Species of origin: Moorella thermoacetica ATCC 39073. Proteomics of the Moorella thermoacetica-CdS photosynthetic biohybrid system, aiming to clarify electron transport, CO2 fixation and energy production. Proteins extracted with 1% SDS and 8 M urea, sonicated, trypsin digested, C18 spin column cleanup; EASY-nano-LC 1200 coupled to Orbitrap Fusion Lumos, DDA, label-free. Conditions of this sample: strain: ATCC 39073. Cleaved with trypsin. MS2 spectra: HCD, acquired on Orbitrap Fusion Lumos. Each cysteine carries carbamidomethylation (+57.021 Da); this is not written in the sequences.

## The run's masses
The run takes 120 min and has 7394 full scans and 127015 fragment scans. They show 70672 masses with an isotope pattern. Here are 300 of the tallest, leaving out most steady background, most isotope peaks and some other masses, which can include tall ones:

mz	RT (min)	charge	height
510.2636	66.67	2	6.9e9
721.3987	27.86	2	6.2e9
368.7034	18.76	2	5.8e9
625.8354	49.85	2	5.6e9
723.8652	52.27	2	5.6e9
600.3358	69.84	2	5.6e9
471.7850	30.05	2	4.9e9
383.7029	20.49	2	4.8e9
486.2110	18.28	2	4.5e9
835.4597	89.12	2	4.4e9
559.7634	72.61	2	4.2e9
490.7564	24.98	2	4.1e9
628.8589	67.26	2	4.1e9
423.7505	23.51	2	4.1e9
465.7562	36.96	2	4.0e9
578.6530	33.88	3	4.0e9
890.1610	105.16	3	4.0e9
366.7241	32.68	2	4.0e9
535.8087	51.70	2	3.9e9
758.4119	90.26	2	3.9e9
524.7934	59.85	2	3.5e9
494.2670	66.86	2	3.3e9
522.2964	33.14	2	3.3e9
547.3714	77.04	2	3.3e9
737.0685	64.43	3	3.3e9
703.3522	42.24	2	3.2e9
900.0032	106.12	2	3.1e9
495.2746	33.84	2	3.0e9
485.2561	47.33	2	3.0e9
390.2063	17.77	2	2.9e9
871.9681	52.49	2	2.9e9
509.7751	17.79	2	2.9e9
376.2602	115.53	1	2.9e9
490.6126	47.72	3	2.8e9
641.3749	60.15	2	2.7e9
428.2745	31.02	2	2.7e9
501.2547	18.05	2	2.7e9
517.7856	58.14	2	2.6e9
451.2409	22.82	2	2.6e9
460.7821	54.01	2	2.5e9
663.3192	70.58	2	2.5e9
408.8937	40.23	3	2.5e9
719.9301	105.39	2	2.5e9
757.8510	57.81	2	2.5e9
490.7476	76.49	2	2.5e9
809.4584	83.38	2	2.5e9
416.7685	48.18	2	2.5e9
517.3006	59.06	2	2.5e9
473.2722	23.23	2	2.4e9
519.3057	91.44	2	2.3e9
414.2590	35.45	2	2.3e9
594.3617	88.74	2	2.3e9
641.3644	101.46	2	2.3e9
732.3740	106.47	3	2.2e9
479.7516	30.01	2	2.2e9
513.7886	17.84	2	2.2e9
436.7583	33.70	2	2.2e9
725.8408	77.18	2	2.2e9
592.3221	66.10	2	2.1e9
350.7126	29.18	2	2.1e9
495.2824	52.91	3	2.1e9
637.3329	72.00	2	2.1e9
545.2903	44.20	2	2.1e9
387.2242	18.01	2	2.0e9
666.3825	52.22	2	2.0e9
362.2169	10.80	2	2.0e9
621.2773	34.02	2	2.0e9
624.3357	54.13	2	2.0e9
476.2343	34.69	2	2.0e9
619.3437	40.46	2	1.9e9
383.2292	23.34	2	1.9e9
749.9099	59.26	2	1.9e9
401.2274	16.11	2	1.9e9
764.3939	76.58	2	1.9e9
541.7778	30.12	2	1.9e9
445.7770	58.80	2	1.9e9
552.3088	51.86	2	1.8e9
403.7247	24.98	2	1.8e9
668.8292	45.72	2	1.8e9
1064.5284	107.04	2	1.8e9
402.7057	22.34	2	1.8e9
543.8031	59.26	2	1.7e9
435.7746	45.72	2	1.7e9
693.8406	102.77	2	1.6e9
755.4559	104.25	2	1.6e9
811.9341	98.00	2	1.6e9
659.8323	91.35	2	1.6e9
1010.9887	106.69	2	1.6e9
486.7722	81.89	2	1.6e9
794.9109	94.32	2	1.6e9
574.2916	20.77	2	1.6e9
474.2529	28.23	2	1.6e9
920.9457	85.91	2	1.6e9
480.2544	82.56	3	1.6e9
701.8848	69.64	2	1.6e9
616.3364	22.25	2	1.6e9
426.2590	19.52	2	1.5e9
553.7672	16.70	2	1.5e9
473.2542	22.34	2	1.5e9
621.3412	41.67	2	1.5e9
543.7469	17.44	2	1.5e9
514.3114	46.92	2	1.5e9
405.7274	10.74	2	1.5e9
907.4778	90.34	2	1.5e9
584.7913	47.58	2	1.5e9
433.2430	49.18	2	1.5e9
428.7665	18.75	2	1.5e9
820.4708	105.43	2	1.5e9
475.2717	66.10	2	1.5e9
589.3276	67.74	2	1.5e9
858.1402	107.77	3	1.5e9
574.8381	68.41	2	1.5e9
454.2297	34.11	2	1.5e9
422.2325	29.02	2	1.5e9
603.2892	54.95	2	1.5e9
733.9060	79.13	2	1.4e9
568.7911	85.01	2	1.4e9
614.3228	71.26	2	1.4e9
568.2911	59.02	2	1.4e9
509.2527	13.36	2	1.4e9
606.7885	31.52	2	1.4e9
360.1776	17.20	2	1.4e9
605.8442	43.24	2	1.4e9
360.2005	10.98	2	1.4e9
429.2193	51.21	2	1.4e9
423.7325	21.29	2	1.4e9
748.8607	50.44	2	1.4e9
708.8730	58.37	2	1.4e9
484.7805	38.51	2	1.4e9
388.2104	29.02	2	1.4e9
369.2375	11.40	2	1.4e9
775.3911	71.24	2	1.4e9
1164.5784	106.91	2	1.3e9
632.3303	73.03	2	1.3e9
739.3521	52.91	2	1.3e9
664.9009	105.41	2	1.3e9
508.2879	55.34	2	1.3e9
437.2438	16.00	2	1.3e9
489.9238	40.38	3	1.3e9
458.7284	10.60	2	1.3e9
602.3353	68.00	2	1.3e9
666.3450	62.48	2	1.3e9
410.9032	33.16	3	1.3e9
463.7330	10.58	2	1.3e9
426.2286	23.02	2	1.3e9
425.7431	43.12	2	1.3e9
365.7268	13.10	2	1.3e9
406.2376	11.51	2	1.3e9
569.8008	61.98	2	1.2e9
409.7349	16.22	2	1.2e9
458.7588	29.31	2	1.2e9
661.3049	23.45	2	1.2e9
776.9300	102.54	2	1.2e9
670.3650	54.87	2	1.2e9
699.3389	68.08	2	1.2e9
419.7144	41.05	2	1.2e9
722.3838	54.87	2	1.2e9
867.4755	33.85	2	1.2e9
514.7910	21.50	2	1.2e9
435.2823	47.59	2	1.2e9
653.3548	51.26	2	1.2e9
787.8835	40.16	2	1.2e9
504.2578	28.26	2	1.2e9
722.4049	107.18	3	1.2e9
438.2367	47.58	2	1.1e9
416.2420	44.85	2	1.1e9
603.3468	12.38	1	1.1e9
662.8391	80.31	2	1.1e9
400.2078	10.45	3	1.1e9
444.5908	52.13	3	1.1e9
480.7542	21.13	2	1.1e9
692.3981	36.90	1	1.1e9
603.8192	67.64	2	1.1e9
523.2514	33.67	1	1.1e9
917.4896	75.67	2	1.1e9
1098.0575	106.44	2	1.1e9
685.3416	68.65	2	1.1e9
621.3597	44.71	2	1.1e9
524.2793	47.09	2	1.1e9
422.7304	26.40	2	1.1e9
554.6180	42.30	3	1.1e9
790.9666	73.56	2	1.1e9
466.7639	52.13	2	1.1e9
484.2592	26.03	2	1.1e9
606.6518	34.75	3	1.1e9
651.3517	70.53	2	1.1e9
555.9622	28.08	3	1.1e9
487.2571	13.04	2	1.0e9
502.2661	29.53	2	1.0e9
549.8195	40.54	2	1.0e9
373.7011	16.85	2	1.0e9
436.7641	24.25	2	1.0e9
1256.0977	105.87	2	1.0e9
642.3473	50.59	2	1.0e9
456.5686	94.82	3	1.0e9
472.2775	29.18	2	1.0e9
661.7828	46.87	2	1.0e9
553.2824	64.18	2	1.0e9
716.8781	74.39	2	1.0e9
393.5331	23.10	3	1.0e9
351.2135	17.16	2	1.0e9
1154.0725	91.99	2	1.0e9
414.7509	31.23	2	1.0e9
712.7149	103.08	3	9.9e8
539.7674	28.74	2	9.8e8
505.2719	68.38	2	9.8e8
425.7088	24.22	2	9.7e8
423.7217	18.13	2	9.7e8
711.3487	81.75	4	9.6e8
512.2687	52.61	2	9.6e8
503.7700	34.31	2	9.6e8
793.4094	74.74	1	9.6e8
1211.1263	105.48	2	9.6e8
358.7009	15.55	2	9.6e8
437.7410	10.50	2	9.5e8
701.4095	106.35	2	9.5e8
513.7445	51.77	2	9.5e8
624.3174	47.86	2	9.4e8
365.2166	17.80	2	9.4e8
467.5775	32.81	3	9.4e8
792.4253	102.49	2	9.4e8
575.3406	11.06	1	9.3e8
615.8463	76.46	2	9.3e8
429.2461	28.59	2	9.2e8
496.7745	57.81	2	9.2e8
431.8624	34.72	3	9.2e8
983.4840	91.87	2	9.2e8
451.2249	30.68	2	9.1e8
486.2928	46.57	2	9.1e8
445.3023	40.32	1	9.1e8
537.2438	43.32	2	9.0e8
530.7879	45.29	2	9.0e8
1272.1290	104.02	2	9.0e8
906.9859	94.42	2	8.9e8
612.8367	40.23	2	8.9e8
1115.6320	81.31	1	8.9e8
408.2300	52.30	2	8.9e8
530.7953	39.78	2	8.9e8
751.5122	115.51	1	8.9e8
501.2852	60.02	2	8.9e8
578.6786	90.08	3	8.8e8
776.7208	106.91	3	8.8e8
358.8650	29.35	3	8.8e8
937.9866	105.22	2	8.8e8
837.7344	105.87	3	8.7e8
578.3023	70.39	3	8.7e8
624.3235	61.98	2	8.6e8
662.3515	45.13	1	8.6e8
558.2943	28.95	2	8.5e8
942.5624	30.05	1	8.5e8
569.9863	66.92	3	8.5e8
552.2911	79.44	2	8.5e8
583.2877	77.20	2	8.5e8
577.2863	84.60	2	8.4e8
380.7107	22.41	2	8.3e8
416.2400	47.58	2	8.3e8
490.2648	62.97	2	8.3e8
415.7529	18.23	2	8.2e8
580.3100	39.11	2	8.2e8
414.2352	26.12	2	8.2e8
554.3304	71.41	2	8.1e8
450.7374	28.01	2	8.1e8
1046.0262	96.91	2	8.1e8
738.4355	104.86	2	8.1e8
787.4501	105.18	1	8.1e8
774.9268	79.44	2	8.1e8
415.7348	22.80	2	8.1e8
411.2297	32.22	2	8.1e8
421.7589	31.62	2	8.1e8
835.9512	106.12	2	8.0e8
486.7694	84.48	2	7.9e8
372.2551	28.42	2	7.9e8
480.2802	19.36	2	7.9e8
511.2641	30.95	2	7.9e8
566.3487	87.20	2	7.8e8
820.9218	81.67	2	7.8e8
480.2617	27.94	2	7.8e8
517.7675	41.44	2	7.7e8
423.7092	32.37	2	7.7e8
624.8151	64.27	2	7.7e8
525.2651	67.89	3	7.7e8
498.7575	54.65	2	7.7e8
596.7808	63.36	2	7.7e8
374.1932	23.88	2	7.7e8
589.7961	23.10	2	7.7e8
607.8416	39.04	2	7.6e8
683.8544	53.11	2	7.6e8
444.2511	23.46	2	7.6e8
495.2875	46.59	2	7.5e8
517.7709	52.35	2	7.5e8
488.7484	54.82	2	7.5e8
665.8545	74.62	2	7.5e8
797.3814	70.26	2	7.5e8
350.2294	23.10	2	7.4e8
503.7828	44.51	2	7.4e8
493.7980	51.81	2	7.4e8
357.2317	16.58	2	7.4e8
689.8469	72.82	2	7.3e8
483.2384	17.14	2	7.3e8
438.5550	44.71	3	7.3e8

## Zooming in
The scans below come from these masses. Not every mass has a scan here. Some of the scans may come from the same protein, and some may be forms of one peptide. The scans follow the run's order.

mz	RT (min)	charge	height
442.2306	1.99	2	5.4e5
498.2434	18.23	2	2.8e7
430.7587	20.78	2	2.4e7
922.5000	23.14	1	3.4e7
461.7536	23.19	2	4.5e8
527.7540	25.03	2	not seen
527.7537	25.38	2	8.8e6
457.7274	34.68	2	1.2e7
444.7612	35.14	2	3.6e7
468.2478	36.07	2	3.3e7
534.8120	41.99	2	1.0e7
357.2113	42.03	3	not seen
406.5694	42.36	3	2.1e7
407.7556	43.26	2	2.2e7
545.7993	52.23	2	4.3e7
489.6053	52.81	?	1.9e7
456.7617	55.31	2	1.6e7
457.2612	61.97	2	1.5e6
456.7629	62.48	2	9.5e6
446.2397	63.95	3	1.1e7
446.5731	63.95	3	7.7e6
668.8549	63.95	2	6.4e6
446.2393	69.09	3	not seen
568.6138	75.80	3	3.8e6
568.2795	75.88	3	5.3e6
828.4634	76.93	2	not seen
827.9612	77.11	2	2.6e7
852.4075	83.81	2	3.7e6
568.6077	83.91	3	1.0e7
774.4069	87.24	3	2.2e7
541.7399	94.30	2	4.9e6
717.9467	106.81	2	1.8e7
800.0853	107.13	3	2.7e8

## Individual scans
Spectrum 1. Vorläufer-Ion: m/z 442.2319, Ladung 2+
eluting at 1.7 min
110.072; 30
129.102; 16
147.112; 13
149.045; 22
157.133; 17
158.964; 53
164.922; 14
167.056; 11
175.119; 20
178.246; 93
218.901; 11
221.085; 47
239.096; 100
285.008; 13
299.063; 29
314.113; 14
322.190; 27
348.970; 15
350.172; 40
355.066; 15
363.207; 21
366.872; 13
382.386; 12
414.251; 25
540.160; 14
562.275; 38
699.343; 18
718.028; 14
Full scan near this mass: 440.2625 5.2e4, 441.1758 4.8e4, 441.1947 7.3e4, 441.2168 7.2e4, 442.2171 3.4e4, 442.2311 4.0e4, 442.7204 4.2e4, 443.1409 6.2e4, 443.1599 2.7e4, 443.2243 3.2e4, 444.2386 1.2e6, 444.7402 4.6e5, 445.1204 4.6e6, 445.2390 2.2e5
Fragment assignments: y1 (175.119) | y4 (562.275) | y5 (699.343) | y5(2+) (350.172) | b3 (322.190) | a2 (157.133) | immonium H (110.072)
Proposed peptide: AIHYHSR - 0.90

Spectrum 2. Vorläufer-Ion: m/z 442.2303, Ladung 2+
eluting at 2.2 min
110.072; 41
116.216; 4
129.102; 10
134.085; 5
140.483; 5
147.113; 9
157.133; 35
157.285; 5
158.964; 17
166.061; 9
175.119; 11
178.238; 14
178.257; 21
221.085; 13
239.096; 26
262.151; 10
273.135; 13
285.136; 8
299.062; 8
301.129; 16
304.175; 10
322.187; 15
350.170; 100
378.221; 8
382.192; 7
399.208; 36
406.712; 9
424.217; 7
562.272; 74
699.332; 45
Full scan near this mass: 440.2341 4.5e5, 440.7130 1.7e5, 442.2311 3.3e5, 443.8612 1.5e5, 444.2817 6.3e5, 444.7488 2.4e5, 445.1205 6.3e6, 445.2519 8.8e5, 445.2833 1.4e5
Same precursor as scan 1 and at about the same time. Shared peaks include scan 1's b3, y1, y4, y5 and y5(2+).
Fragment assignments: y1 (175.119) | y2 (262.151) | y3 (399.208) | y4 (562.272) | y5 (699.332) | y5(2+) (350.170) | y6(2+) (406.712) | b3 (322.187) | b3-H2O (304.175) | a2 (157.133) | int. HY-CO (273.135) | int. HY (301.129) | immonium H (110.072)
Proposed peptide: AIHYHSR - 0.99

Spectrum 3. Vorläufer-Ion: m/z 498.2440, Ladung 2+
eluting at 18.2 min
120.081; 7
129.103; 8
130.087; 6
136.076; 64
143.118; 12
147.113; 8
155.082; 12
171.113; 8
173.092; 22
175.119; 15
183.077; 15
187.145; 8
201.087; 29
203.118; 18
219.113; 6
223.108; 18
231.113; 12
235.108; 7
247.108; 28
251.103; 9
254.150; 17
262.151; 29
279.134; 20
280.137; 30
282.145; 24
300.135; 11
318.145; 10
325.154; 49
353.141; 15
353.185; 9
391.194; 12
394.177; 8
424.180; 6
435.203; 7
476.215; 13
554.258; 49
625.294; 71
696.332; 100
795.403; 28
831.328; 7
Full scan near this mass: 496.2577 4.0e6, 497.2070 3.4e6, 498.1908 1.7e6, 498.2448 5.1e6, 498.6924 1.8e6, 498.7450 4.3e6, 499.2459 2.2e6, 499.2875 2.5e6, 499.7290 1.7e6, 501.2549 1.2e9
Fragment assignments: y1 (175.119) | y2 (262.151) | y3 (391.194) | y4 (554.258) | y5 (625.294) | y6 (696.332) | y7 (795.403) | b2 (201.087) | b2-H2O (183.077) | b3-H2O (282.145) | b4-H2O (353.185) | a2 (173.092) | int. AV-CO (143.118) | int. AV (171.113) | int. AY (235.108) | immonium Y (136.076)
Proposed peptide: EAVAAYESR - 0.99

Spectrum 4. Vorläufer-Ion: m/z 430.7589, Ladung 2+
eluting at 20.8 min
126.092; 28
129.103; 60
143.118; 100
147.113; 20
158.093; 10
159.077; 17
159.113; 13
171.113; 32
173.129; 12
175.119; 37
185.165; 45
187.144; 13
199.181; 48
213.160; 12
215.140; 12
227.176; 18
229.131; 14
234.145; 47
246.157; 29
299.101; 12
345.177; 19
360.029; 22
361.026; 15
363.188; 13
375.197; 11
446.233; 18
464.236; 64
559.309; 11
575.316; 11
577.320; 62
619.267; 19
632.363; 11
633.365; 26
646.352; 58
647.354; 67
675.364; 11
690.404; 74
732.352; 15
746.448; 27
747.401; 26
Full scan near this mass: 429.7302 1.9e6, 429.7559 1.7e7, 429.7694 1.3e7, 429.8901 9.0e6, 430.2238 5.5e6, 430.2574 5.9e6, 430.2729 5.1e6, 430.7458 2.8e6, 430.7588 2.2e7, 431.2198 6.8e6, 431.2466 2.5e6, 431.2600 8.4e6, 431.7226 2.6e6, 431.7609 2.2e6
Fragment assignments: y1 (147.113) | y2 (234.145) | y3 (363.188) | y4 (464.236) | y5 (577.320) | y6 (690.404) | b2 (171.113) | y1-H2O (129.103) | y3-H2O (345.177) | y5-H2O (559.309) | a2 (143.118)
Proposed peptide: AVILTESK - 0.99

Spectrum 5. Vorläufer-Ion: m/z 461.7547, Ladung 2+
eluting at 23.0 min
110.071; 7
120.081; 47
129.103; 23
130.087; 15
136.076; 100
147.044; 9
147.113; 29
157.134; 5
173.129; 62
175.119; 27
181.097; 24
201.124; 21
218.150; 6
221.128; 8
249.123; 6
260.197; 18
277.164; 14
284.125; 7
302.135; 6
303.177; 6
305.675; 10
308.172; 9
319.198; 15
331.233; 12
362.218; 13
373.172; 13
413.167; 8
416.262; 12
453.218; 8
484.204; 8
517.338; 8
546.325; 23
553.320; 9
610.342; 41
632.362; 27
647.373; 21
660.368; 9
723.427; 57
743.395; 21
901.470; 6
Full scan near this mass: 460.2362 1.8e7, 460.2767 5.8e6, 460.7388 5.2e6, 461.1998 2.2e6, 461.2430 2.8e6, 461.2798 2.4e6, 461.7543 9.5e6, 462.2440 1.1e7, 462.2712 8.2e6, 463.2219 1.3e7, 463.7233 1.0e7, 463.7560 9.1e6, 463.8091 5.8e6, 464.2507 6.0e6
Fragment assignments: y1 (147.113) | y2 (218.150) | y3 (319.198) | y6 (546.325) | y7 (647.373) | y1-H2O (129.103) | y1-NH3 (130.087) | y2-NH3 (201.124) | immonium F (120.081)
Proposed peptide: GAFTGAVTAK - 0.99

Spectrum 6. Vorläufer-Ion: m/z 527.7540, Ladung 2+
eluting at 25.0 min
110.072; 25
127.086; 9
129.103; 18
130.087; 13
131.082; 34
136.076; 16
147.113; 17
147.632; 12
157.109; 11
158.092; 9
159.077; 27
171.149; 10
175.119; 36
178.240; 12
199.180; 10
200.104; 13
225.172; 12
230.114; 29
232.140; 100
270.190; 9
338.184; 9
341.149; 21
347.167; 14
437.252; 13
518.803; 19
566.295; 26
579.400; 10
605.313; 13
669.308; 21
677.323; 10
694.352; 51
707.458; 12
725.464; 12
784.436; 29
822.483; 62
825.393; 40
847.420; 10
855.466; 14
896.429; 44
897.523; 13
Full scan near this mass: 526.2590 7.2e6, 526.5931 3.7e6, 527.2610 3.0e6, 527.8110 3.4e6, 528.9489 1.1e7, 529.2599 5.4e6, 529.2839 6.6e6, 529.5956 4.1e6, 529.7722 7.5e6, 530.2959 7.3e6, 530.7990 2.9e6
Fragment assignments: y1 (175.119) | y2 (338.184) | y3 (437.252) | y4 (566.295) | y5 (694.352) | y6 (825.393) | y7 (896.429) | b2 (159.077) | b3 (230.114) | y1-H2O (157.109) | y1-NH3 (158.092) | y5-NH3 (677.323) | a2 (131.082) | immonium Y (136.076)
Proposed peptide: SAAMQEVYR - 0.99

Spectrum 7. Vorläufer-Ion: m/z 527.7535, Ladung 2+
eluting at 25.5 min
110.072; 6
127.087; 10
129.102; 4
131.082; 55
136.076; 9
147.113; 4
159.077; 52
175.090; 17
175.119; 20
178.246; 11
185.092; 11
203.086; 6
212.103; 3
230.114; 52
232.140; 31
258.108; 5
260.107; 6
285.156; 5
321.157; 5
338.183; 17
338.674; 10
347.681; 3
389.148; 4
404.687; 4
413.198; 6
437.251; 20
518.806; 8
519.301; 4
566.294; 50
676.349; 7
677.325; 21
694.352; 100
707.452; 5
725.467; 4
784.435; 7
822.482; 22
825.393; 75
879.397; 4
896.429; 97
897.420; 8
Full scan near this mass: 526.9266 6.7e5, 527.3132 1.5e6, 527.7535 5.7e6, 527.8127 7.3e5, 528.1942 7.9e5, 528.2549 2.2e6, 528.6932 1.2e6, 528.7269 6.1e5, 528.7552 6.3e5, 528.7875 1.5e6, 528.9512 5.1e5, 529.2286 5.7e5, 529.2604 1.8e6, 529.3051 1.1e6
The same precursor as scan 6 and at about the same time. Recurring here: that scan's b3, y1, y2, y3, y4, y5, y6 and y7.
Fragment assignments: y1 (175.119) | y2 (338.183) | y3 (437.251) | y4 (566.294) | y5 (694.352) | y5(2+) (347.681) | y6 (825.393) | y6(2+) (413.198) | y7 (896.429) | b2 (159.077) | b3 (230.114) | y2-NH3 (321.157) | y5-NH3 (677.325) | y5-H2O(2+) (338.674) | y6-NH3(2+) (404.687) | y7-NH3 (879.397) | b3-H2O (212.103) | a2 (131.082) | int. AM-CO (175.090) | int. AM (203.086) | int. QE (258.108) | int. MQ (260.107) | int. MQE (389.148) | immonium Y (136.076)
Proposed peptide: SAAMQEVYR - 0.99

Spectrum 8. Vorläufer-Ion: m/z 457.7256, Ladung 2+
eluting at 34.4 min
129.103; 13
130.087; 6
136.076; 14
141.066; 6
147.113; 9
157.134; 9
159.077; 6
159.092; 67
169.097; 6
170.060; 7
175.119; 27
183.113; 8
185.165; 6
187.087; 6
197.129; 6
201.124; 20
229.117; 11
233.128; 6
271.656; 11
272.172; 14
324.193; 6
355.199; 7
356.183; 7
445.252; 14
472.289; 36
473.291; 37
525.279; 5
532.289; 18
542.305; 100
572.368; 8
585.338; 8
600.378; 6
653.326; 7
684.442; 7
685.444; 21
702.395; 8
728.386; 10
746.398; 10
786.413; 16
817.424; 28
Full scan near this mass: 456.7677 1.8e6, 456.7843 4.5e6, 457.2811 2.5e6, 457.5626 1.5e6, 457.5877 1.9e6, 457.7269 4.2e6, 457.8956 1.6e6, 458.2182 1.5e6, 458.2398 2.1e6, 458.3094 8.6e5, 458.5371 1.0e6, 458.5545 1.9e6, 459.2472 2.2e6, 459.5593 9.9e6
Fragment assignments: y1 (175.119) | y4 (445.252) | y5 (542.305) | y5(2+) (271.656) | y6 (728.386) | y5-NH3 (525.279) | y6-NH3(2+) (356.183) | a2 (159.077) | immonium W (159.092)
Proposed peptide: ADWPGNVR - 0.90

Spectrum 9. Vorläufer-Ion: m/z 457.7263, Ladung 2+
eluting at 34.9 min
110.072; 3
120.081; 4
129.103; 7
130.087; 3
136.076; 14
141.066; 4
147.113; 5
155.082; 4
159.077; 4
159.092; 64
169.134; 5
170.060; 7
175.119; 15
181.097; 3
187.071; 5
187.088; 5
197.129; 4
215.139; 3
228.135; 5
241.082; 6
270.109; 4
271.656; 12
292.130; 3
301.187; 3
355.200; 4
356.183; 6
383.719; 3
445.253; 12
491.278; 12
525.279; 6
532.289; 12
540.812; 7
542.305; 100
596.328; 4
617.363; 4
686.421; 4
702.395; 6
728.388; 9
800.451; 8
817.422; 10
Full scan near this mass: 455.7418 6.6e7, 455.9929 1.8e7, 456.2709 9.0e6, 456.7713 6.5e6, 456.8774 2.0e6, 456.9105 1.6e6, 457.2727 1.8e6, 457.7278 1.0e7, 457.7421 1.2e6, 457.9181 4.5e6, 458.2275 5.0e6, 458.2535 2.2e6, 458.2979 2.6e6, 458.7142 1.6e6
The same precursor as scan 8 and at about the same time. Recurring here: scan 8's y1, y4, y5, y5(2+) and y6.
Fragment assignments: y1 (175.119) | y4 (445.253) | y5 (542.305) | y5(2+) (271.656) | y6 (728.388) | b2 (187.071) | y5-NH3 (525.279) | y6-NH3(2+) (356.183) | a2 (159.077) | int. PG (155.082) | immonium W (159.092)
Proposed peptide: ADWPGNVR - 0.98

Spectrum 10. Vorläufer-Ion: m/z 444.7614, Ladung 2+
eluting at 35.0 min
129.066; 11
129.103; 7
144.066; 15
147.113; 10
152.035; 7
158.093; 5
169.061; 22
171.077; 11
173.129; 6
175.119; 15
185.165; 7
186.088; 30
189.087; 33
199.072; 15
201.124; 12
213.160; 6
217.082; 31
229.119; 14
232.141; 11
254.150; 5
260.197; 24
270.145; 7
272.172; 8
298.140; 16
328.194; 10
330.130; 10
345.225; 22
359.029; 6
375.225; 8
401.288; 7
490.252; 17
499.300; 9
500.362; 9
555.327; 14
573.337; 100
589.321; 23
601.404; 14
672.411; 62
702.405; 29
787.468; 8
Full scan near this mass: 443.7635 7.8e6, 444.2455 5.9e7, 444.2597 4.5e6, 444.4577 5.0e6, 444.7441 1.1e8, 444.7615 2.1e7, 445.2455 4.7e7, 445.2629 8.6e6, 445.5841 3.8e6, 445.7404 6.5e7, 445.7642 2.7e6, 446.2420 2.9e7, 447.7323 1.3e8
Fragment assignments: y1 (175.119) | y3 (401.288) | y4 (500.362) | y5 (601.404) | y7 (787.468) | b2 (217.082) | y1-NH3 (158.093) | b2-H2O (199.072) | a2 (189.087)
Proposed peptide: TDATVLIR - 0.99

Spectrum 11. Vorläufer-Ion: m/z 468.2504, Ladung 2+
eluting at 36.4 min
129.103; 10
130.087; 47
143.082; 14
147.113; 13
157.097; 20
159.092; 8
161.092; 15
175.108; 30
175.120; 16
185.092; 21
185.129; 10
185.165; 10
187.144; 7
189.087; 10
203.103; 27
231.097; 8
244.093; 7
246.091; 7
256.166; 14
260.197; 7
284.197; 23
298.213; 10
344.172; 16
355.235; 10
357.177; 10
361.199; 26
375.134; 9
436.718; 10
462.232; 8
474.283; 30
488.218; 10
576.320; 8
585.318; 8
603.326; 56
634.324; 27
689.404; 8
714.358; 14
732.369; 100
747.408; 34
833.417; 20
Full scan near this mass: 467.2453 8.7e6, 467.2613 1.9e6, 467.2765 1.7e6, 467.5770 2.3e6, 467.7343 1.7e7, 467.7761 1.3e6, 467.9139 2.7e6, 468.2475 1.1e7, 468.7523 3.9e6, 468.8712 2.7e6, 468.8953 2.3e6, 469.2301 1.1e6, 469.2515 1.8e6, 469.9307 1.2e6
Fragment assignments: y1 (147.113) | y2 (260.197) | y5 (634.324) | y6 (747.408) | b2 (189.087) | y1-H2O (129.103) | y1-NH3 (130.087) | a2 (161.092) | int. LNE (357.177) | int. NEM (375.134) | int. LNEM (488.218)
Proposed peptide: STLNEMIK - 0.90

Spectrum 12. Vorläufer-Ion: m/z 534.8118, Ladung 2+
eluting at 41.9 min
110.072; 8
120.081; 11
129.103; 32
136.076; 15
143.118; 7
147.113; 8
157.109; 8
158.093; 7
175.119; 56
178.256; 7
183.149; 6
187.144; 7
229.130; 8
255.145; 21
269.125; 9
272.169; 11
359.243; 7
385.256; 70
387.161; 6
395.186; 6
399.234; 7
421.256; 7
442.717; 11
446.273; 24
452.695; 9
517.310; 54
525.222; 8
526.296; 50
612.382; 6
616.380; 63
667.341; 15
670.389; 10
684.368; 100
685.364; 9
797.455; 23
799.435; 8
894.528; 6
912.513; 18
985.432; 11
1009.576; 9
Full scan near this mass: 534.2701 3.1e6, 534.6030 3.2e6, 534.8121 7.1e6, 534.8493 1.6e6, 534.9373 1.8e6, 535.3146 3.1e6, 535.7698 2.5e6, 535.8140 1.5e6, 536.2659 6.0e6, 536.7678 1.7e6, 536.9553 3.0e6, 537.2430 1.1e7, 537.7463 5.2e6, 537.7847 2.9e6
Fragment assignments: y1 (175.119) | y2 (272.169) | y3 (385.256) | y6 (670.389) | y7 (799.435) | y8 (912.513) | b3 (399.234) | b6 (684.368) | b7 (797.455) | y1-H2O (157.109) | y1-NH3 (158.093) | y2-NH3 (255.145) | b6-NH3 (667.341) | parent-NH3(2+) (526.296)
Proposed peptide: RIELGDLPR - 0.99

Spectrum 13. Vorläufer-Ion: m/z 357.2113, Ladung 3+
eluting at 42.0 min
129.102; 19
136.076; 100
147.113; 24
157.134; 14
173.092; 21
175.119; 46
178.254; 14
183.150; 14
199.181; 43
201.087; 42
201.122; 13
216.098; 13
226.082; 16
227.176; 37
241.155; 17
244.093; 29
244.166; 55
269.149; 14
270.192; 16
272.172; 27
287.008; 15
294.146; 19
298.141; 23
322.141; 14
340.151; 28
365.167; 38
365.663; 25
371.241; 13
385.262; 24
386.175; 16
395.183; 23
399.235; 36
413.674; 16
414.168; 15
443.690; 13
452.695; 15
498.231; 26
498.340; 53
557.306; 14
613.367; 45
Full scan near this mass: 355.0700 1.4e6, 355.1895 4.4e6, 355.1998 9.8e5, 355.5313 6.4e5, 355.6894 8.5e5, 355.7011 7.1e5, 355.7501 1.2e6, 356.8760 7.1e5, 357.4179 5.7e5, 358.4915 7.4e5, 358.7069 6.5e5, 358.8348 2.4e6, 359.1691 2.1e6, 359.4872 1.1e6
Fragment assignments: y1 (175.119) | y2 (272.172) | y5 (557.306) | b2 (270.192) | b3 (399.235) | a3 (371.241)
Proposed peptide: RIELGDLPR via the M+1 peak - 0.99

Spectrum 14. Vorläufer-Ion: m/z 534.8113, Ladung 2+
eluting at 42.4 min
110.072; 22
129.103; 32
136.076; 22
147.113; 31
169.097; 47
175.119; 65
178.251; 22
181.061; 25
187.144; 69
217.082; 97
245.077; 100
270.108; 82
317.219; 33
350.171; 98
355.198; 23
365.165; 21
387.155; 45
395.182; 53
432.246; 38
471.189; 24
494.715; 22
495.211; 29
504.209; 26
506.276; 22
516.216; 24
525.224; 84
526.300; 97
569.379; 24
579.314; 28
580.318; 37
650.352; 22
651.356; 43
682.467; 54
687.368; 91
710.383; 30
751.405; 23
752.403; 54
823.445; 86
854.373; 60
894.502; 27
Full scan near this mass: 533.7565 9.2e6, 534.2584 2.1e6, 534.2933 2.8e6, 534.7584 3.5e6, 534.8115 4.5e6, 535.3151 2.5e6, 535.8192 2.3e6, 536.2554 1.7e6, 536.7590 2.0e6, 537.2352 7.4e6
Fragment assignments: y1 (175.119) | y5 (569.379) | y6 (682.467) | b3 (387.155) | b6 (710.383) | b8 (894.502) | parent-NH3(2+) (526.300)
Proposed peptide: RDDIPLLAR - 0.99
Another precursor seems to contribute: DEATAFDGLK [z=2] - y1 (147.113) | b2 (245.077) | y3 (317.219) | y4 (432.246) | y5 (579.314) | y6 (650.352)

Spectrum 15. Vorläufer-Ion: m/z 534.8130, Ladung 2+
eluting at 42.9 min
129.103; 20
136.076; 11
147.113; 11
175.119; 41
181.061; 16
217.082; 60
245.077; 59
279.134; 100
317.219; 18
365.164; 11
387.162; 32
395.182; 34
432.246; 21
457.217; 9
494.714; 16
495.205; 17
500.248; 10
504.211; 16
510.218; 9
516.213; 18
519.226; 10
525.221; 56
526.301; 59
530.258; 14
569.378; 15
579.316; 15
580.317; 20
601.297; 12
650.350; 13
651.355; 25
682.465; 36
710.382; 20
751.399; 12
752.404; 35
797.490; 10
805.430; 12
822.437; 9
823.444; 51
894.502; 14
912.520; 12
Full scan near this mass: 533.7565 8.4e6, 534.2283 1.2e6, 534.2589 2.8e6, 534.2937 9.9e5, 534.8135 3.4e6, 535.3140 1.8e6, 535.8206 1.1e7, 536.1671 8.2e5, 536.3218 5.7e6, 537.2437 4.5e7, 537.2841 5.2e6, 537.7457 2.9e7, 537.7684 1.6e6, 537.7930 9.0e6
The same precursor as scan 14 and at about the same time. Recurring here: that scan's b3, b6, b8, y1, y5 and y6.
Fragment assignments: y1 (175.119) | y5 (569.378) | y6 (682.465) | y7 (797.490) | y8 (912.520) | b3 (387.162) | b4 (500.248) | b6 (710.382) | b8 (894.502) | parent-NH3(2+) (526.301)
Proposed peptide: RDDIPLLAR - 0.99
Another precursor seems to contribute: DEATAFDGLK [z=2] - y1 (147.113) | b2 (245.077) | y3 (317.219) | y4 (432.246) | y5 (579.316) | y6 (650.350) | y7 (751.399) | y8 (822.437)

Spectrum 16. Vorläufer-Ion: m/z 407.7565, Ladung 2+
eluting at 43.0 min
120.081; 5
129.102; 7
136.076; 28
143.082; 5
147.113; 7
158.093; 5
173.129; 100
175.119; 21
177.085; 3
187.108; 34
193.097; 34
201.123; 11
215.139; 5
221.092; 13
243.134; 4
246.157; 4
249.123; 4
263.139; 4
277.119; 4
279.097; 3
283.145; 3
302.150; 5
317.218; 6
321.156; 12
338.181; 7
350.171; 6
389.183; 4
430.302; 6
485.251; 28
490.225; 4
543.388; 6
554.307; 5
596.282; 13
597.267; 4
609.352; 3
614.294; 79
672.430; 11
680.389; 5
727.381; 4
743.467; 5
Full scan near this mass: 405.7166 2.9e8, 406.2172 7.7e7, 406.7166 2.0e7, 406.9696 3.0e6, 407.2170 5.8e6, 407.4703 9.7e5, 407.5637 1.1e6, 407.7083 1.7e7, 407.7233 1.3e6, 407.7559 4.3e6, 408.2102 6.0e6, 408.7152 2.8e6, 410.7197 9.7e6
Fragment assignments: y1 (147.113) | y3 (317.218) | y4 (430.302) | y5 (543.388) | y6 (672.430) | y7 (743.467) | b2 (143.082) | y1-H2O (129.102)
Proposed peptide: AAEILGLK - 0.90

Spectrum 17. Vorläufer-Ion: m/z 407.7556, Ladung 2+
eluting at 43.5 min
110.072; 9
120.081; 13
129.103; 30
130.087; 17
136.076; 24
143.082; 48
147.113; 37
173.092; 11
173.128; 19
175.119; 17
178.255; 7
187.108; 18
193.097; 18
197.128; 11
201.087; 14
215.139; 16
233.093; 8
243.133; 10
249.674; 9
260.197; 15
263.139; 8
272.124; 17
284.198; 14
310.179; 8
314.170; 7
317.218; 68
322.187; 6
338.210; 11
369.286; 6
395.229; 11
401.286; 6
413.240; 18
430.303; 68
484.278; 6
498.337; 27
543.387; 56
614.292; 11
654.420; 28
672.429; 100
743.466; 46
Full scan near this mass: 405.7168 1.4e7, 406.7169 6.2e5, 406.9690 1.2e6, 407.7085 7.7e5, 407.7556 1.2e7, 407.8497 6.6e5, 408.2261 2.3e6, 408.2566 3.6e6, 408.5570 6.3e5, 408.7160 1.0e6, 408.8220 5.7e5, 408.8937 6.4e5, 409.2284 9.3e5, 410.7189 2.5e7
The same precursor as scan 16 and at about the same time. The peaks in common include that scan's b2, y1, y3, y4, y5, y6 and y7.
Fragment assignments: y1 (147.113) | y2 (260.197) | y3 (317.218) | y4 (430.303) | y5 (543.387) | y6 (672.429) | y7 (743.466) | b2 (143.082) | b3 (272.124) | y1-H2O (129.103) | y1-NH3 (130.087) | y6-H2O (654.420) | int. AE-CO (173.092) | int. AE (201.087) | int. EI-CO (215.139) | int. EI (243.133) | int. ILG (284.198) | int. AEI (314.170) | int. EILG (413.240)
Proposed peptide: AAEILGLK - 0.99

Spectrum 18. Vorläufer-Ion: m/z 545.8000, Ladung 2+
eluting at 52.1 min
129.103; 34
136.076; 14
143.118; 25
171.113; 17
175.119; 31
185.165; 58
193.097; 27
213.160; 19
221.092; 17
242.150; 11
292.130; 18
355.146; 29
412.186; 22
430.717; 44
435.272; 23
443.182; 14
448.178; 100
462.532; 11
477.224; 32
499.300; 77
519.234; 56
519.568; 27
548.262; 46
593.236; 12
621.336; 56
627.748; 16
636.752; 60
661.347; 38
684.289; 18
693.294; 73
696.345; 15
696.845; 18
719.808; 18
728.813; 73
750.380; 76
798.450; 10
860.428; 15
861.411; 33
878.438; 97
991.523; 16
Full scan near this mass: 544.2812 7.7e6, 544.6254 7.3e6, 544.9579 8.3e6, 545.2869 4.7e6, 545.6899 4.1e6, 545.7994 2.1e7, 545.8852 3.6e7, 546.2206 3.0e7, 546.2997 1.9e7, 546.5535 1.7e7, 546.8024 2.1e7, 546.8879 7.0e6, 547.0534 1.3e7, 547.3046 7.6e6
Fragment assignments: y1 (175.119) | y3 (435.272) | y5 (621.336) | y6 (750.380) | y7 (878.438) | y8 (991.523) | b2 (213.160) | y7-H2O (860.428) | y7-NH3 (861.411) | y7-H2O(2+) (430.717) | a2 (185.165)
Proposed peptide: VLQEGEFLR - 0.99

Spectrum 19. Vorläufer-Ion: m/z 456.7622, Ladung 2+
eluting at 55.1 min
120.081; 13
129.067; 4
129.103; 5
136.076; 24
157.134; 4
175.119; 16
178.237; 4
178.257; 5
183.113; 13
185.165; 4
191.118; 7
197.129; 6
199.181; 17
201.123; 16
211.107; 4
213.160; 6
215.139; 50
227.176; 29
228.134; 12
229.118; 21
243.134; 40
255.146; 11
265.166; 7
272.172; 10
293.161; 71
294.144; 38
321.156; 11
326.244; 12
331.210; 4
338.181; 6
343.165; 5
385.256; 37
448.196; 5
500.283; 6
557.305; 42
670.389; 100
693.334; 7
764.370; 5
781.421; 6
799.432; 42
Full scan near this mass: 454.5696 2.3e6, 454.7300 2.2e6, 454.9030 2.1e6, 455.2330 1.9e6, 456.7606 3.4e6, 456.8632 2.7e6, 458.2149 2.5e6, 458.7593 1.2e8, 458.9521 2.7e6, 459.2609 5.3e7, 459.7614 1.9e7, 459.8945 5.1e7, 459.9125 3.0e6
Against scan 12, this peptide measures about 156.10 Da lighter. Shared peaks include that scan's y1, y2, y3, y6 and y7. Moved by the same mass: that scan's b3 to 243.134 (b2 here).
Fragment assignments: y1 (175.119) | y2 (272.172) | y3 (385.256) | y4 (500.283) | y5 (557.305) | y6 (670.389) | y7 (799.432) | b2 (243.134) | y2-NH3 (255.146) | y7-H2O (781.421) | a2 (215.139) | int. DL-CO (201.123) | int. DL (229.118)
Proposed peptide: IELGDLPR - 0.99

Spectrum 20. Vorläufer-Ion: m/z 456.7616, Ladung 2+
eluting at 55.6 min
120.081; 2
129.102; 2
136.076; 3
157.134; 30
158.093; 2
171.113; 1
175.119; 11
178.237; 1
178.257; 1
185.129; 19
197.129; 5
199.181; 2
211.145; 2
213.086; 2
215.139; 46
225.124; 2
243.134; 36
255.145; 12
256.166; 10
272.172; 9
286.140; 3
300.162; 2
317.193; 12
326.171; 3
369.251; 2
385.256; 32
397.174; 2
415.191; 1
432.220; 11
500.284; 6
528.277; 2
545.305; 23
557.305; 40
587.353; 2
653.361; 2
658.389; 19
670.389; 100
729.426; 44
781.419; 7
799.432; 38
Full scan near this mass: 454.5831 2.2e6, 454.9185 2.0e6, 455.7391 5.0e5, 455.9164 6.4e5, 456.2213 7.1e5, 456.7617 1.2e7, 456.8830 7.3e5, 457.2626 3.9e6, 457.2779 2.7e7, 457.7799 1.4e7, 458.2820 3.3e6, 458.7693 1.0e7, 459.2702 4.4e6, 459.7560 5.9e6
The same precursor as scan 19 and at about the same time. Shared peaks include scan 19's b2, y1, y2, y3, y4, y5, y6 and y7.
Fragment assignments: y1 (175.119) | y2 (272.172) | y3 (385.256) | y4 (500.284) | y5 (557.305) | y6 (670.389) | y7 (799.432) | b2 (243.134) | y1-NH3 (158.093) | y2-NH3 (255.145) | y6-NH3 (653.361) | y7-H2O (781.419) | b2-H2O (225.124) | a2 (215.139) | int. LG (171.113) | int. LP (211.145) | int. LGD (286.140) | int. DLP (326.171)
Proposed peptide: IELGDLPR - 0.99
Another precursor seems to contribute: ALALLDAAR [z=2] - b2 (185.129) | b3 (256.166) | y3 (317.193) | b4 (369.251) | y4 (432.220) | y5 (545.305) | y6 (658.389) | y7 (729.426)

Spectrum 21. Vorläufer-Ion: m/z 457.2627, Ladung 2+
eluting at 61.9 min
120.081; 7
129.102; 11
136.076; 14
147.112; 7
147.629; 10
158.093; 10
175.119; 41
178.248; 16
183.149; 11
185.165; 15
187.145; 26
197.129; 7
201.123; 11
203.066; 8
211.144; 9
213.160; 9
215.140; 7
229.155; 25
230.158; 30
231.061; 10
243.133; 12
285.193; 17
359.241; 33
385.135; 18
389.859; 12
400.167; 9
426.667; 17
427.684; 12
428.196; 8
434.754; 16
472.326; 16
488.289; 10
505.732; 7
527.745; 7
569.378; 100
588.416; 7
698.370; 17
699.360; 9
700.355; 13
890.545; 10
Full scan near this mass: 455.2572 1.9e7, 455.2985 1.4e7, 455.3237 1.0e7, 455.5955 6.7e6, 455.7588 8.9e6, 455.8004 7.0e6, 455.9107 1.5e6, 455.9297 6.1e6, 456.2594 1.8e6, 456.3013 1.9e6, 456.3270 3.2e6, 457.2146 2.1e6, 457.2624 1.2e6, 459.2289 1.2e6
Fragment assignments: y1 (175.119) | y3 (359.241) | y4 (472.326) | y5 (569.378) | y5(2+) (285.193) | b2 (231.061) | y1-NH3 (158.093) | a2 (203.066)
Proposed peptide: DDIPLLAR via the M+1 peak - 0.99

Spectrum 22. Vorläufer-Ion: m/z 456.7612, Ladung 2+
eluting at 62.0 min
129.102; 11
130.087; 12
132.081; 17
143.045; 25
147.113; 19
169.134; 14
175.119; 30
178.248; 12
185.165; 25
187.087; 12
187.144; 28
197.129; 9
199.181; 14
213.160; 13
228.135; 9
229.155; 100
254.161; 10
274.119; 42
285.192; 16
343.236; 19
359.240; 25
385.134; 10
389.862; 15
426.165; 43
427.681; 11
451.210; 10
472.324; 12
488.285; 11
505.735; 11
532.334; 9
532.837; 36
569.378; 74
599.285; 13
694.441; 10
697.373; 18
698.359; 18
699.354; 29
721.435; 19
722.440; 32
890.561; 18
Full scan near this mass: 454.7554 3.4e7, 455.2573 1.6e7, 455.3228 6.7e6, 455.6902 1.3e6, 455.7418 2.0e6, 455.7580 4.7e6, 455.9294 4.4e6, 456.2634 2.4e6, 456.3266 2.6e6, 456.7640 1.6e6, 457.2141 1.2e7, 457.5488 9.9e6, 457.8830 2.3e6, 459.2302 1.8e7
Fragment assignments: y1 (175.119) | y3 (359.240) | y4 (472.324) | y5 (569.378) | y5(2+) (285.192)
Proposed peptide: DDIPLLAR - 0.98

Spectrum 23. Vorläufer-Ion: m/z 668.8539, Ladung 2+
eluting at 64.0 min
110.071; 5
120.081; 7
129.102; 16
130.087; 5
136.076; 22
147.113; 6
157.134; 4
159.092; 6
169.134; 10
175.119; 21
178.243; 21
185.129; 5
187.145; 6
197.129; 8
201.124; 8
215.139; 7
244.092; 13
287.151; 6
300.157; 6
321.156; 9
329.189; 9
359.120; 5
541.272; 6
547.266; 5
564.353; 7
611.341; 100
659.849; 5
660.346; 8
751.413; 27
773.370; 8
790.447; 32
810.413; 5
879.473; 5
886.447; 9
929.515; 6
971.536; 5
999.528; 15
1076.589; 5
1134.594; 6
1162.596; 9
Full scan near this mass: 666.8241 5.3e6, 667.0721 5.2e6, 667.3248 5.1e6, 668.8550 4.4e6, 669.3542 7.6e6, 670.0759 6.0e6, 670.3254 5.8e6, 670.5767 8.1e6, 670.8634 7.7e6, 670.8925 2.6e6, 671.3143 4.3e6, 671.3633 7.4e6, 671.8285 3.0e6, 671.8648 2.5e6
Fragment assignments: y1 (175.119) | y4 (564.353) | y6 (790.447) | y10(2+) (611.341) | b3 (244.092) | b5 (547.266) | b7 (773.370) | b8 (886.447) | b9 (999.528) | b10 (1162.596) | y2-NH3 (321.156) | y7-NH3 (929.515) | y8-NH3 (1076.589) | a9 (971.536) | a10 (1134.594) | parent-H2O(2+) (659.849) | parent-NH3(2+) (660.346) | immonium F (120.081) | immonium Y (136.076)
Proposed peptide: DGAFRPELLYR - 0.99

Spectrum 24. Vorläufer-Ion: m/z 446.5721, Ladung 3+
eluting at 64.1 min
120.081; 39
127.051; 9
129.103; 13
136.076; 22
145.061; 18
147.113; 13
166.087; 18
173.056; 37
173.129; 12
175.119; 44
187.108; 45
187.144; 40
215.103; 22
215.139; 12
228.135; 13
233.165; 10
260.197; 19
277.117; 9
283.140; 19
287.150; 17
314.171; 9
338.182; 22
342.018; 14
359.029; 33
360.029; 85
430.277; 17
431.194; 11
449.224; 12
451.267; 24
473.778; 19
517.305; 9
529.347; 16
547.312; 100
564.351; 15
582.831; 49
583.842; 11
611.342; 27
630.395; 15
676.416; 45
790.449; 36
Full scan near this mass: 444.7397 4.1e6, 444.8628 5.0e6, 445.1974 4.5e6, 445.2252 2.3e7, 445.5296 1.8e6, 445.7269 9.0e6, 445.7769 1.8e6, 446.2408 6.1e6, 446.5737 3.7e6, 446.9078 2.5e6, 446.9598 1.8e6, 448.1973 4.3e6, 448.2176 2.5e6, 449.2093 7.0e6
Fragment assignments: y1 (175.119) | y2 (338.182) | y3 (451.267) | y4 (564.351) | y6 (790.449) | y7(2+) (473.778) | y8(2+) (547.312) | y9(2+) (582.831) | y10(2+) (611.342) | b2 (173.056) | a2 (145.061) | immonium F (120.081) | immonium Y (136.076)
Proposed peptide: DGAFRPELLYR via the M+1 peak - 0.99

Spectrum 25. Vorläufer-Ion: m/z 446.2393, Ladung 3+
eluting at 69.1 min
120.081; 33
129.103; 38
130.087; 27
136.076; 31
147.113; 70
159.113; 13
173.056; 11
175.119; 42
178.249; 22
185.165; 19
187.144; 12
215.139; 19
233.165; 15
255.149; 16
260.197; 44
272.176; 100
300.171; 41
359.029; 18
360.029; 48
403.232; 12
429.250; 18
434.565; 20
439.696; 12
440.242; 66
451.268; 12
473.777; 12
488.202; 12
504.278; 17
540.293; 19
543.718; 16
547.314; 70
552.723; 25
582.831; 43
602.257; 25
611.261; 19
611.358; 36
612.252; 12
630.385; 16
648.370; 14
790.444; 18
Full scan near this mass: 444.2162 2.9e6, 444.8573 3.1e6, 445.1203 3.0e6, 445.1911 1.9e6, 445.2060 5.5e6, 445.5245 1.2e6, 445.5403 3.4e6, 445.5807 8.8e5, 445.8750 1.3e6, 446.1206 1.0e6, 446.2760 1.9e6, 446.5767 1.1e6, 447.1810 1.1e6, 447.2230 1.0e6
Fragment assignments: y1 (175.119) | y3 (451.268) | y6 (790.444) | y7(2+) (473.777) | y8(2+) (547.314) | y9(2+) (582.831) | b2 (173.056) | immonium F (120.081) | immonium Y (136.076)
Proposed peptide: DGAFRPELLYR - 0.99

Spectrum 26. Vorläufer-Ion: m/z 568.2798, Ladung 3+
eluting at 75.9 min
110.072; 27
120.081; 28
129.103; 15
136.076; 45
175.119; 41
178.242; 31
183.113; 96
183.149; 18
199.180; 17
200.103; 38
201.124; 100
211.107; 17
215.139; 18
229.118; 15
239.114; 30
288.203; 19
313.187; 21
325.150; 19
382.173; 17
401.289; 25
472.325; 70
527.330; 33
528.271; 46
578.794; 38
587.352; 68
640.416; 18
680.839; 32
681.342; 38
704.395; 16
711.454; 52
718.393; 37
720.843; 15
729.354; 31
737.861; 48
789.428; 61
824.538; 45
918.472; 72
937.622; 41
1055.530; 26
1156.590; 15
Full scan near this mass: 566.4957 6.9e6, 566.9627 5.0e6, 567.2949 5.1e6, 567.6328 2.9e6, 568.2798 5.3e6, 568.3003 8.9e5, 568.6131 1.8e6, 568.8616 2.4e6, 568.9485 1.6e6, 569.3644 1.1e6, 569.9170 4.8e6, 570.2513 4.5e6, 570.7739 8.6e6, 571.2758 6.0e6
Fragment assignments: y1 (175.119) | y2 (288.203) | y3 (401.289) | y4 (472.325) | y5 (587.352) | y6 (718.393) | y7 (789.428) | y8 (918.472) | y9 (1055.530) | y9(2+) (528.271) | y10 (1156.590) | y10(2+) (578.794) | y12(2+) (680.839) | y13(2+) (737.861) | b2 (229.118) | y13-NH3(2+) (729.354) | b2-H2O (211.107) | b3-H2O (325.150) | b4-H2O (382.173) | a2 (201.124) | int. TH (239.114) | immonium H (110.072) | immonium F (120.081) | y12(2+)+i (681.342)
Proposed peptide: EVNGFTHEAMDALIR - 0.99
Another precursor seems to contribute: AQLLALPGVVR [z=2] - b2 (200.103) | b3 (313.187) | y5 (527.330) | y6 (640.416) | y7 (711.454) | y8 (824.538) | y9 (937.622)

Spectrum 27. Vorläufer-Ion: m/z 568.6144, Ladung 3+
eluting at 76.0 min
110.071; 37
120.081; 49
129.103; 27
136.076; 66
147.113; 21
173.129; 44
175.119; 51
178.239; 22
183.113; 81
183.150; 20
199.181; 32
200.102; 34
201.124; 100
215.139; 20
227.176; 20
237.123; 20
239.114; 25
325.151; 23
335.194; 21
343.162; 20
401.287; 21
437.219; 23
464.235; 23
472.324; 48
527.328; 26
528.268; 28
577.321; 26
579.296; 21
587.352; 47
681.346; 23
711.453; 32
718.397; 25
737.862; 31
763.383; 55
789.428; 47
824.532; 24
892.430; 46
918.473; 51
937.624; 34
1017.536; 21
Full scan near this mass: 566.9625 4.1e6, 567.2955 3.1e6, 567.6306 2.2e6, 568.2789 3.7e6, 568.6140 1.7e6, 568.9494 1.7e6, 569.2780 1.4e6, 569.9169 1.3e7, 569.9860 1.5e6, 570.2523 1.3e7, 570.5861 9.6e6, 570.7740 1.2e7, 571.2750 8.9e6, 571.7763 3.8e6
Fragment assignments: y1 (175.119) | y3 (401.287) | y4 (472.324) | y5 (587.352) | y6 (718.397) | y7 (789.428) | y8 (918.473) | y9(2+) (528.268) | y13(2+) (737.862) | b3 (343.162) | b3-H2O (325.151) | a2 (201.124) | int. LI-CO (199.181) | int. LI (227.176) | int. TH (239.114) | immonium H (110.071) | immonium F (120.081)
Proposed peptide: EVNGFTHEAMDALIR via the M+1 peak - 0.99

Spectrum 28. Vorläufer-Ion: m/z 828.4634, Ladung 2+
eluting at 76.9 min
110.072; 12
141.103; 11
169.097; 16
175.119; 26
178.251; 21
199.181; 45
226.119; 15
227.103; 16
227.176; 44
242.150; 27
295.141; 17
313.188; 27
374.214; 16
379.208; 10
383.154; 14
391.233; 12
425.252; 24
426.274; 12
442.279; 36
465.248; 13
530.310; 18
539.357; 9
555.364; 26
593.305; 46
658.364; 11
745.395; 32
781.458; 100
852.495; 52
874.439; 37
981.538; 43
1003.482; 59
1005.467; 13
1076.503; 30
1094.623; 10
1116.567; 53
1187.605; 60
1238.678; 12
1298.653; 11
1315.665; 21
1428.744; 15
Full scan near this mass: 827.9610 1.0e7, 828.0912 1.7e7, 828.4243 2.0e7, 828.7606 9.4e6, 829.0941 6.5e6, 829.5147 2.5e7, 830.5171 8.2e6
Fragment assignments: y1 (175.119) | y3 (374.214) | y5 (530.310) | y6 (658.364) | y7 (745.395) | y8 (874.439) | y9 (1003.482) | y10 (1116.567) | y11 (1187.605) | y12 (1315.665) | y13 (1428.744) | b2 (227.176) | b5 (539.357) | a2 (199.181) | int. LQ (242.150) | int. LQA (313.188) | int. ILQA (426.274)
Proposed peptide: LILQALEESQGVQAR via the M+1 peak - 0.99

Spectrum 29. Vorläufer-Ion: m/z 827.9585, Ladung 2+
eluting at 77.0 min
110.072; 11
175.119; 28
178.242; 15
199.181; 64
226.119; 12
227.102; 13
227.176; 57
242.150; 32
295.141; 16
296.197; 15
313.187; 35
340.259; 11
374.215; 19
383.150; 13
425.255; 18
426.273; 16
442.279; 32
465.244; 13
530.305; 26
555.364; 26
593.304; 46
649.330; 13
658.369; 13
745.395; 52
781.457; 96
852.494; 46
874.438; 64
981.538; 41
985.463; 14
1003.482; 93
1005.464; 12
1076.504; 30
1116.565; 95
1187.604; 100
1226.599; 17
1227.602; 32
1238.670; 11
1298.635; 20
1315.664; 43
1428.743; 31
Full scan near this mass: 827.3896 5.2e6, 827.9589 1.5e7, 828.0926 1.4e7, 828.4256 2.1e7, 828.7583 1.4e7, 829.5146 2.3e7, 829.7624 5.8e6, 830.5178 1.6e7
Fragment assignments: y1 (175.119) | y3 (374.215) | y5 (530.305) | y6 (658.369) | y7 (745.395) | y8 (874.438) | y9 (1003.482) | y10 (1116.565) | y11 (1187.604) | y12 (1315.664) | y13 (1428.743) | b2 (227.176) | b3 (340.259) | y9-H2O (985.463) | y12-NH3 (1298.635) | y12-H2O(2+) (649.330) | a2 (199.181) | int. LQ (242.150) | int. LQA (313.187) | int. ILQA (426.273)
Proposed peptide: LILQALEESQGVQAR - 0.99
Another precursor seems to contribute: VDLHQPGEEAPAGSLEAPELPGLR [z=3] - y4 (442.279) | b4 (465.244) | y5 (555.364) | b5 (593.304) | y7 (781.457) | y8 (852.494) | y9 (981.538) | b9 (1005.464) | b10 (1076.504) | y12 (1238.670)

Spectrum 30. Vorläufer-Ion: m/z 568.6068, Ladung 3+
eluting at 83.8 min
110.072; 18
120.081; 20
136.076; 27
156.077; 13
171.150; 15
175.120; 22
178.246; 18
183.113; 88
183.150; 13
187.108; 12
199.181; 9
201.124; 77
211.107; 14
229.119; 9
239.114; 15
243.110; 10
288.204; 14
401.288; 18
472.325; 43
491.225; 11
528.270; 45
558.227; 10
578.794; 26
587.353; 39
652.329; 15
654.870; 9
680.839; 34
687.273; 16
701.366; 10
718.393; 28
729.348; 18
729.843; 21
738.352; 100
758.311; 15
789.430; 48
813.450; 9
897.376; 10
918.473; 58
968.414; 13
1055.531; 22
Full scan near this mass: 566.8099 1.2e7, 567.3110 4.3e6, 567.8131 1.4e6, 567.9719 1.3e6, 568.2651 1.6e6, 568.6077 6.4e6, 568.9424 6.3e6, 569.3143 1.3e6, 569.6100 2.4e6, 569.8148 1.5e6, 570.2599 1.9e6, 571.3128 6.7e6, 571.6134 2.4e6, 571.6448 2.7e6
Against scan 26, the neutral mass is about 0.98 Da heavier. Recurring here: scan 26's y5, y6, y7, y8, y9, y9(2+), y10(2+) and y12(2+). Moved by the same mass, divided by the ion's charge: that scan's y13(2+) to 738.352.
Fragment assignments: y1 (175.120) | y2 (288.204) | y3 (401.288) | y4 (472.325) | y5 (587.353) | y6 (718.393) | y7 (789.430) | y8 (918.473) | y9 (1055.531) | y9(2+) (528.270) | y10(2+) (578.794) | y11(2+) (652.329) | y12(2+) (680.839) | y13(2+) (738.352) | b2 (229.119) | y6-NH3 (701.366) | y13-H2O(2+) (729.348) | y13-NH3(2+) (729.843) | b2-H2O (211.107) | b8-H2O (897.376) | b9-H2O (968.414) | a2 (201.124) | int. TH (239.114) | immonium H (110.072) | immonium F (120.081)
Proposed peptide: EVN[Deamidated]GFTHEAMDALIR - 0.99

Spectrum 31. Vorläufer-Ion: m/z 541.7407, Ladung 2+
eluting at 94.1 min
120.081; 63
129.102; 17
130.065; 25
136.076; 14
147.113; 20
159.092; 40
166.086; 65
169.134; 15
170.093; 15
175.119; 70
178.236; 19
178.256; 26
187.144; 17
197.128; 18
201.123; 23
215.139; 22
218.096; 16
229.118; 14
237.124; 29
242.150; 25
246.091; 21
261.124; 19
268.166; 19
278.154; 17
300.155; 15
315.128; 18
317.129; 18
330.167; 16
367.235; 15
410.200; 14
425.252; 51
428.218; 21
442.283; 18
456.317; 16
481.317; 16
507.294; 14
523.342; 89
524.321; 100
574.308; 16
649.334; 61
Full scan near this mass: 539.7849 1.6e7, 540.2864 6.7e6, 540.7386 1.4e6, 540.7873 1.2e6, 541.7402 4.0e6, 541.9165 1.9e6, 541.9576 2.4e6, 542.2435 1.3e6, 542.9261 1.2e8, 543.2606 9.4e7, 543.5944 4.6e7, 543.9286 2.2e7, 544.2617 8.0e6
Fragment assignments: y1 (166.086) | y2 (237.124) | b2 (246.091) | b3 (317.129) | a2 (218.096) | immonium F (120.081) | immonium W (159.092)
Proposed peptide: NMAAGASGWAF - 0.60

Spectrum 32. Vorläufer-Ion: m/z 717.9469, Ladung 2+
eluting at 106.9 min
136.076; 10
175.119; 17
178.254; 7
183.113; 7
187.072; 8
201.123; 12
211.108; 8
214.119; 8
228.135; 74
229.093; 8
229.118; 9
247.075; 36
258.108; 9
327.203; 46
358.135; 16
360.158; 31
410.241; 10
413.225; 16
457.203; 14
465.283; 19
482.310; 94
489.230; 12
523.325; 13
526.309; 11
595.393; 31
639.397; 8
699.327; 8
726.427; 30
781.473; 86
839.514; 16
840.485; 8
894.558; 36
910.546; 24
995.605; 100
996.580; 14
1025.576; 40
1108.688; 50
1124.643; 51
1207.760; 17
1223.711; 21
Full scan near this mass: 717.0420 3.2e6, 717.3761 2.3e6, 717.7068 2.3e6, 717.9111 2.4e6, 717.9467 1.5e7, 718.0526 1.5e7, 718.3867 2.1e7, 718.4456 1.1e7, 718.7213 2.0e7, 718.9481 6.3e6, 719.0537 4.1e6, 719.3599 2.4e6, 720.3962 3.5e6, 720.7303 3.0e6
Fragment assignments: y1 (175.119) | y4 (482.310) | y5 (595.393) | y6 (781.473) | y7 (894.558) | y8 (995.605) | y9 (1108.688) | y10 (1207.760) | b2 (228.135) | b3 (327.203) | y4-NH3 (465.283) | b2-NH3 (211.108) | b5-H2O (523.325) | int. NV (214.119)
Proposed peptide: LNVITIWLPPLR - 0.99
Another precursor seems to contribute: MDILVNNEVVDALSLITHR [z=3] - b2 (247.075) | b3 (360.158) | y3 (413.225) | y4 (526.309) | y5 (639.397) | y6 (726.427) | y7 (839.514) | y8 (910.546) | y9 (1025.576) | y10 (1124.643) | y11 (1223.711)

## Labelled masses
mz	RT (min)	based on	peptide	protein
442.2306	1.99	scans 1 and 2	AIHYHSR	Sigma54 specific transcriptional regulator, Fis family (Q2RHS4)
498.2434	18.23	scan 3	EAVAAYESR	Sigma54 specific transcriptional regulator, Fis family (Q2RHS4)
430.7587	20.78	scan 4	AVILTESK	Sigma54 specific transcriptional regulator, Fis family (Q2RHS4)
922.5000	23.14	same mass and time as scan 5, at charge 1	GAFTGAVTAK	Sigma54 specific transcriptional regulator, Fis family (Q2RHS4)
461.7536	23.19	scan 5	GAFTGAVTAK	Sigma54 specific transcriptional regulator, Fis family (Q2RHS4)
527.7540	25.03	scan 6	SAAMQEVYR	Sigma54 specific transcriptional regulator, Fis family (Q2RHS4)
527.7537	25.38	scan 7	SAAMQEVYR	Sigma54 specific transcriptional regulator, Fis family (Q2RHS4)
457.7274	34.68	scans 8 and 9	ADWPGNVR	Sigma54 specific transcriptional regulator, Fis family (Q2RHS4)
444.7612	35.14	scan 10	TDATVLIR	Sigma54 specific transcriptional regulator, Fis family (Q2RHS4)
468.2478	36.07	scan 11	STLNEMIK	Sigma54 specific transcriptional regulator, Fis family (Q2RHS4)
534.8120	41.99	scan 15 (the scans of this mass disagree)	RDDIPLLAR	Sigma54 specific transcriptional regulator, Fis family (Q2RHS4)
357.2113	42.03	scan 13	RIELGDLPR via the M+1 peak	Sigma54 specific transcriptional regulator, Fis family (Q2RHS4)
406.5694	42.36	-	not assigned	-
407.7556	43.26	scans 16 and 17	AAEILGLK	Sigma54 specific transcriptional regulator, Fis family (Q2RHS4)
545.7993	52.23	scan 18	VLQEGEFLR	Sigma54 specific transcriptional regulator, Fis family (Q2RHS4)
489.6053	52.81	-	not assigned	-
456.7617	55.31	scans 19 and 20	IELGDLPR	Sigma54 specific transcriptional regulator, Fis family (Q2RHS4)
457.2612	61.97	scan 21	DDIPLLAR via the M+1 peak	Sigma54 specific transcriptional regulator, Fis family (Q2RHS4)
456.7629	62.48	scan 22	DDIPLLAR	Sigma54 specific transcriptional regulator, Fis family (Q2RHS4)
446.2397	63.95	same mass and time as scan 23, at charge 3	DGAFRPELLYR	Sigma54 specific transcriptional regulator, Fis family (Q2RHS4)
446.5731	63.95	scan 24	DGAFRPELLYR via the M+1 peak	Sigma54 specific transcriptional regulator, Fis family (Q2RHS4)
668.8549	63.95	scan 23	DGAFRPELLYR	Sigma54 specific transcriptional regulator, Fis family (Q2RHS4)
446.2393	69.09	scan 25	DGAFRPELLYR	Sigma54 specific transcriptional regulator, Fis family (Q2RHS4)
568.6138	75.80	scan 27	EVNGFTHEAMDALIR via the M+1 peak	Sigma54 specific transcriptional regulator, Fis family (Q2RHS4)
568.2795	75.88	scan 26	EVNGFTHEAMDALIR	Sigma54 specific transcriptional regulator, Fis family (Q2RHS4)
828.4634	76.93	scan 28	LILQALEESQGVQAR via the M+1 peak	Sigma54 specific transcriptional regulator, Fis family (Q2RHS4)
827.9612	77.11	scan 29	LILQALEESQGVQAR	Sigma54 specific transcriptional regulator, Fis family (Q2RHS4)
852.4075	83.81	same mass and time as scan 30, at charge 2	EVN[Deamidated]GFTHEAMDALIR	Sigma54 specific transcriptional regulator, Fis family (Q2RHS4)
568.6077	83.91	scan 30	EVN[Deamidated]GFTHEAMDALIR	Sigma54 specific transcriptional regulator, Fis family (Q2RHS4)
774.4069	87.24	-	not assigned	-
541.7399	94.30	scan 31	NMAAGASGWAF (uncertain)	Sigma54 specific transcriptional regulator, Fis family (Q2RHS4), if the peptide is right
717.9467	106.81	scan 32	LNVITIWLPPLR	Sigma54 specific transcriptional regulator, Fis family (Q2RHS4)
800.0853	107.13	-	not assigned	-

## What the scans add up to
- Scans 1, 2, 3, 4, 5, 6, 7, 8, 9, 10, 11, 12, 13, 14, 15, 16, 17, 18, 19, 20, 21, 22, 23, 24, 25, 26, 27, 28, 29, 30 and 32: 18 peptides of Sigma54 specific transcriptional regulator, Fis family (Moth_1713, Q2RHS4). These scans cover residues 433-441, 449-456, 469-475, 504-513, 544-552, 579-601, 604-612, 625-647, 656-672, 694-725 and 727-734 of its 748 residues. Scan 31 may belong here too.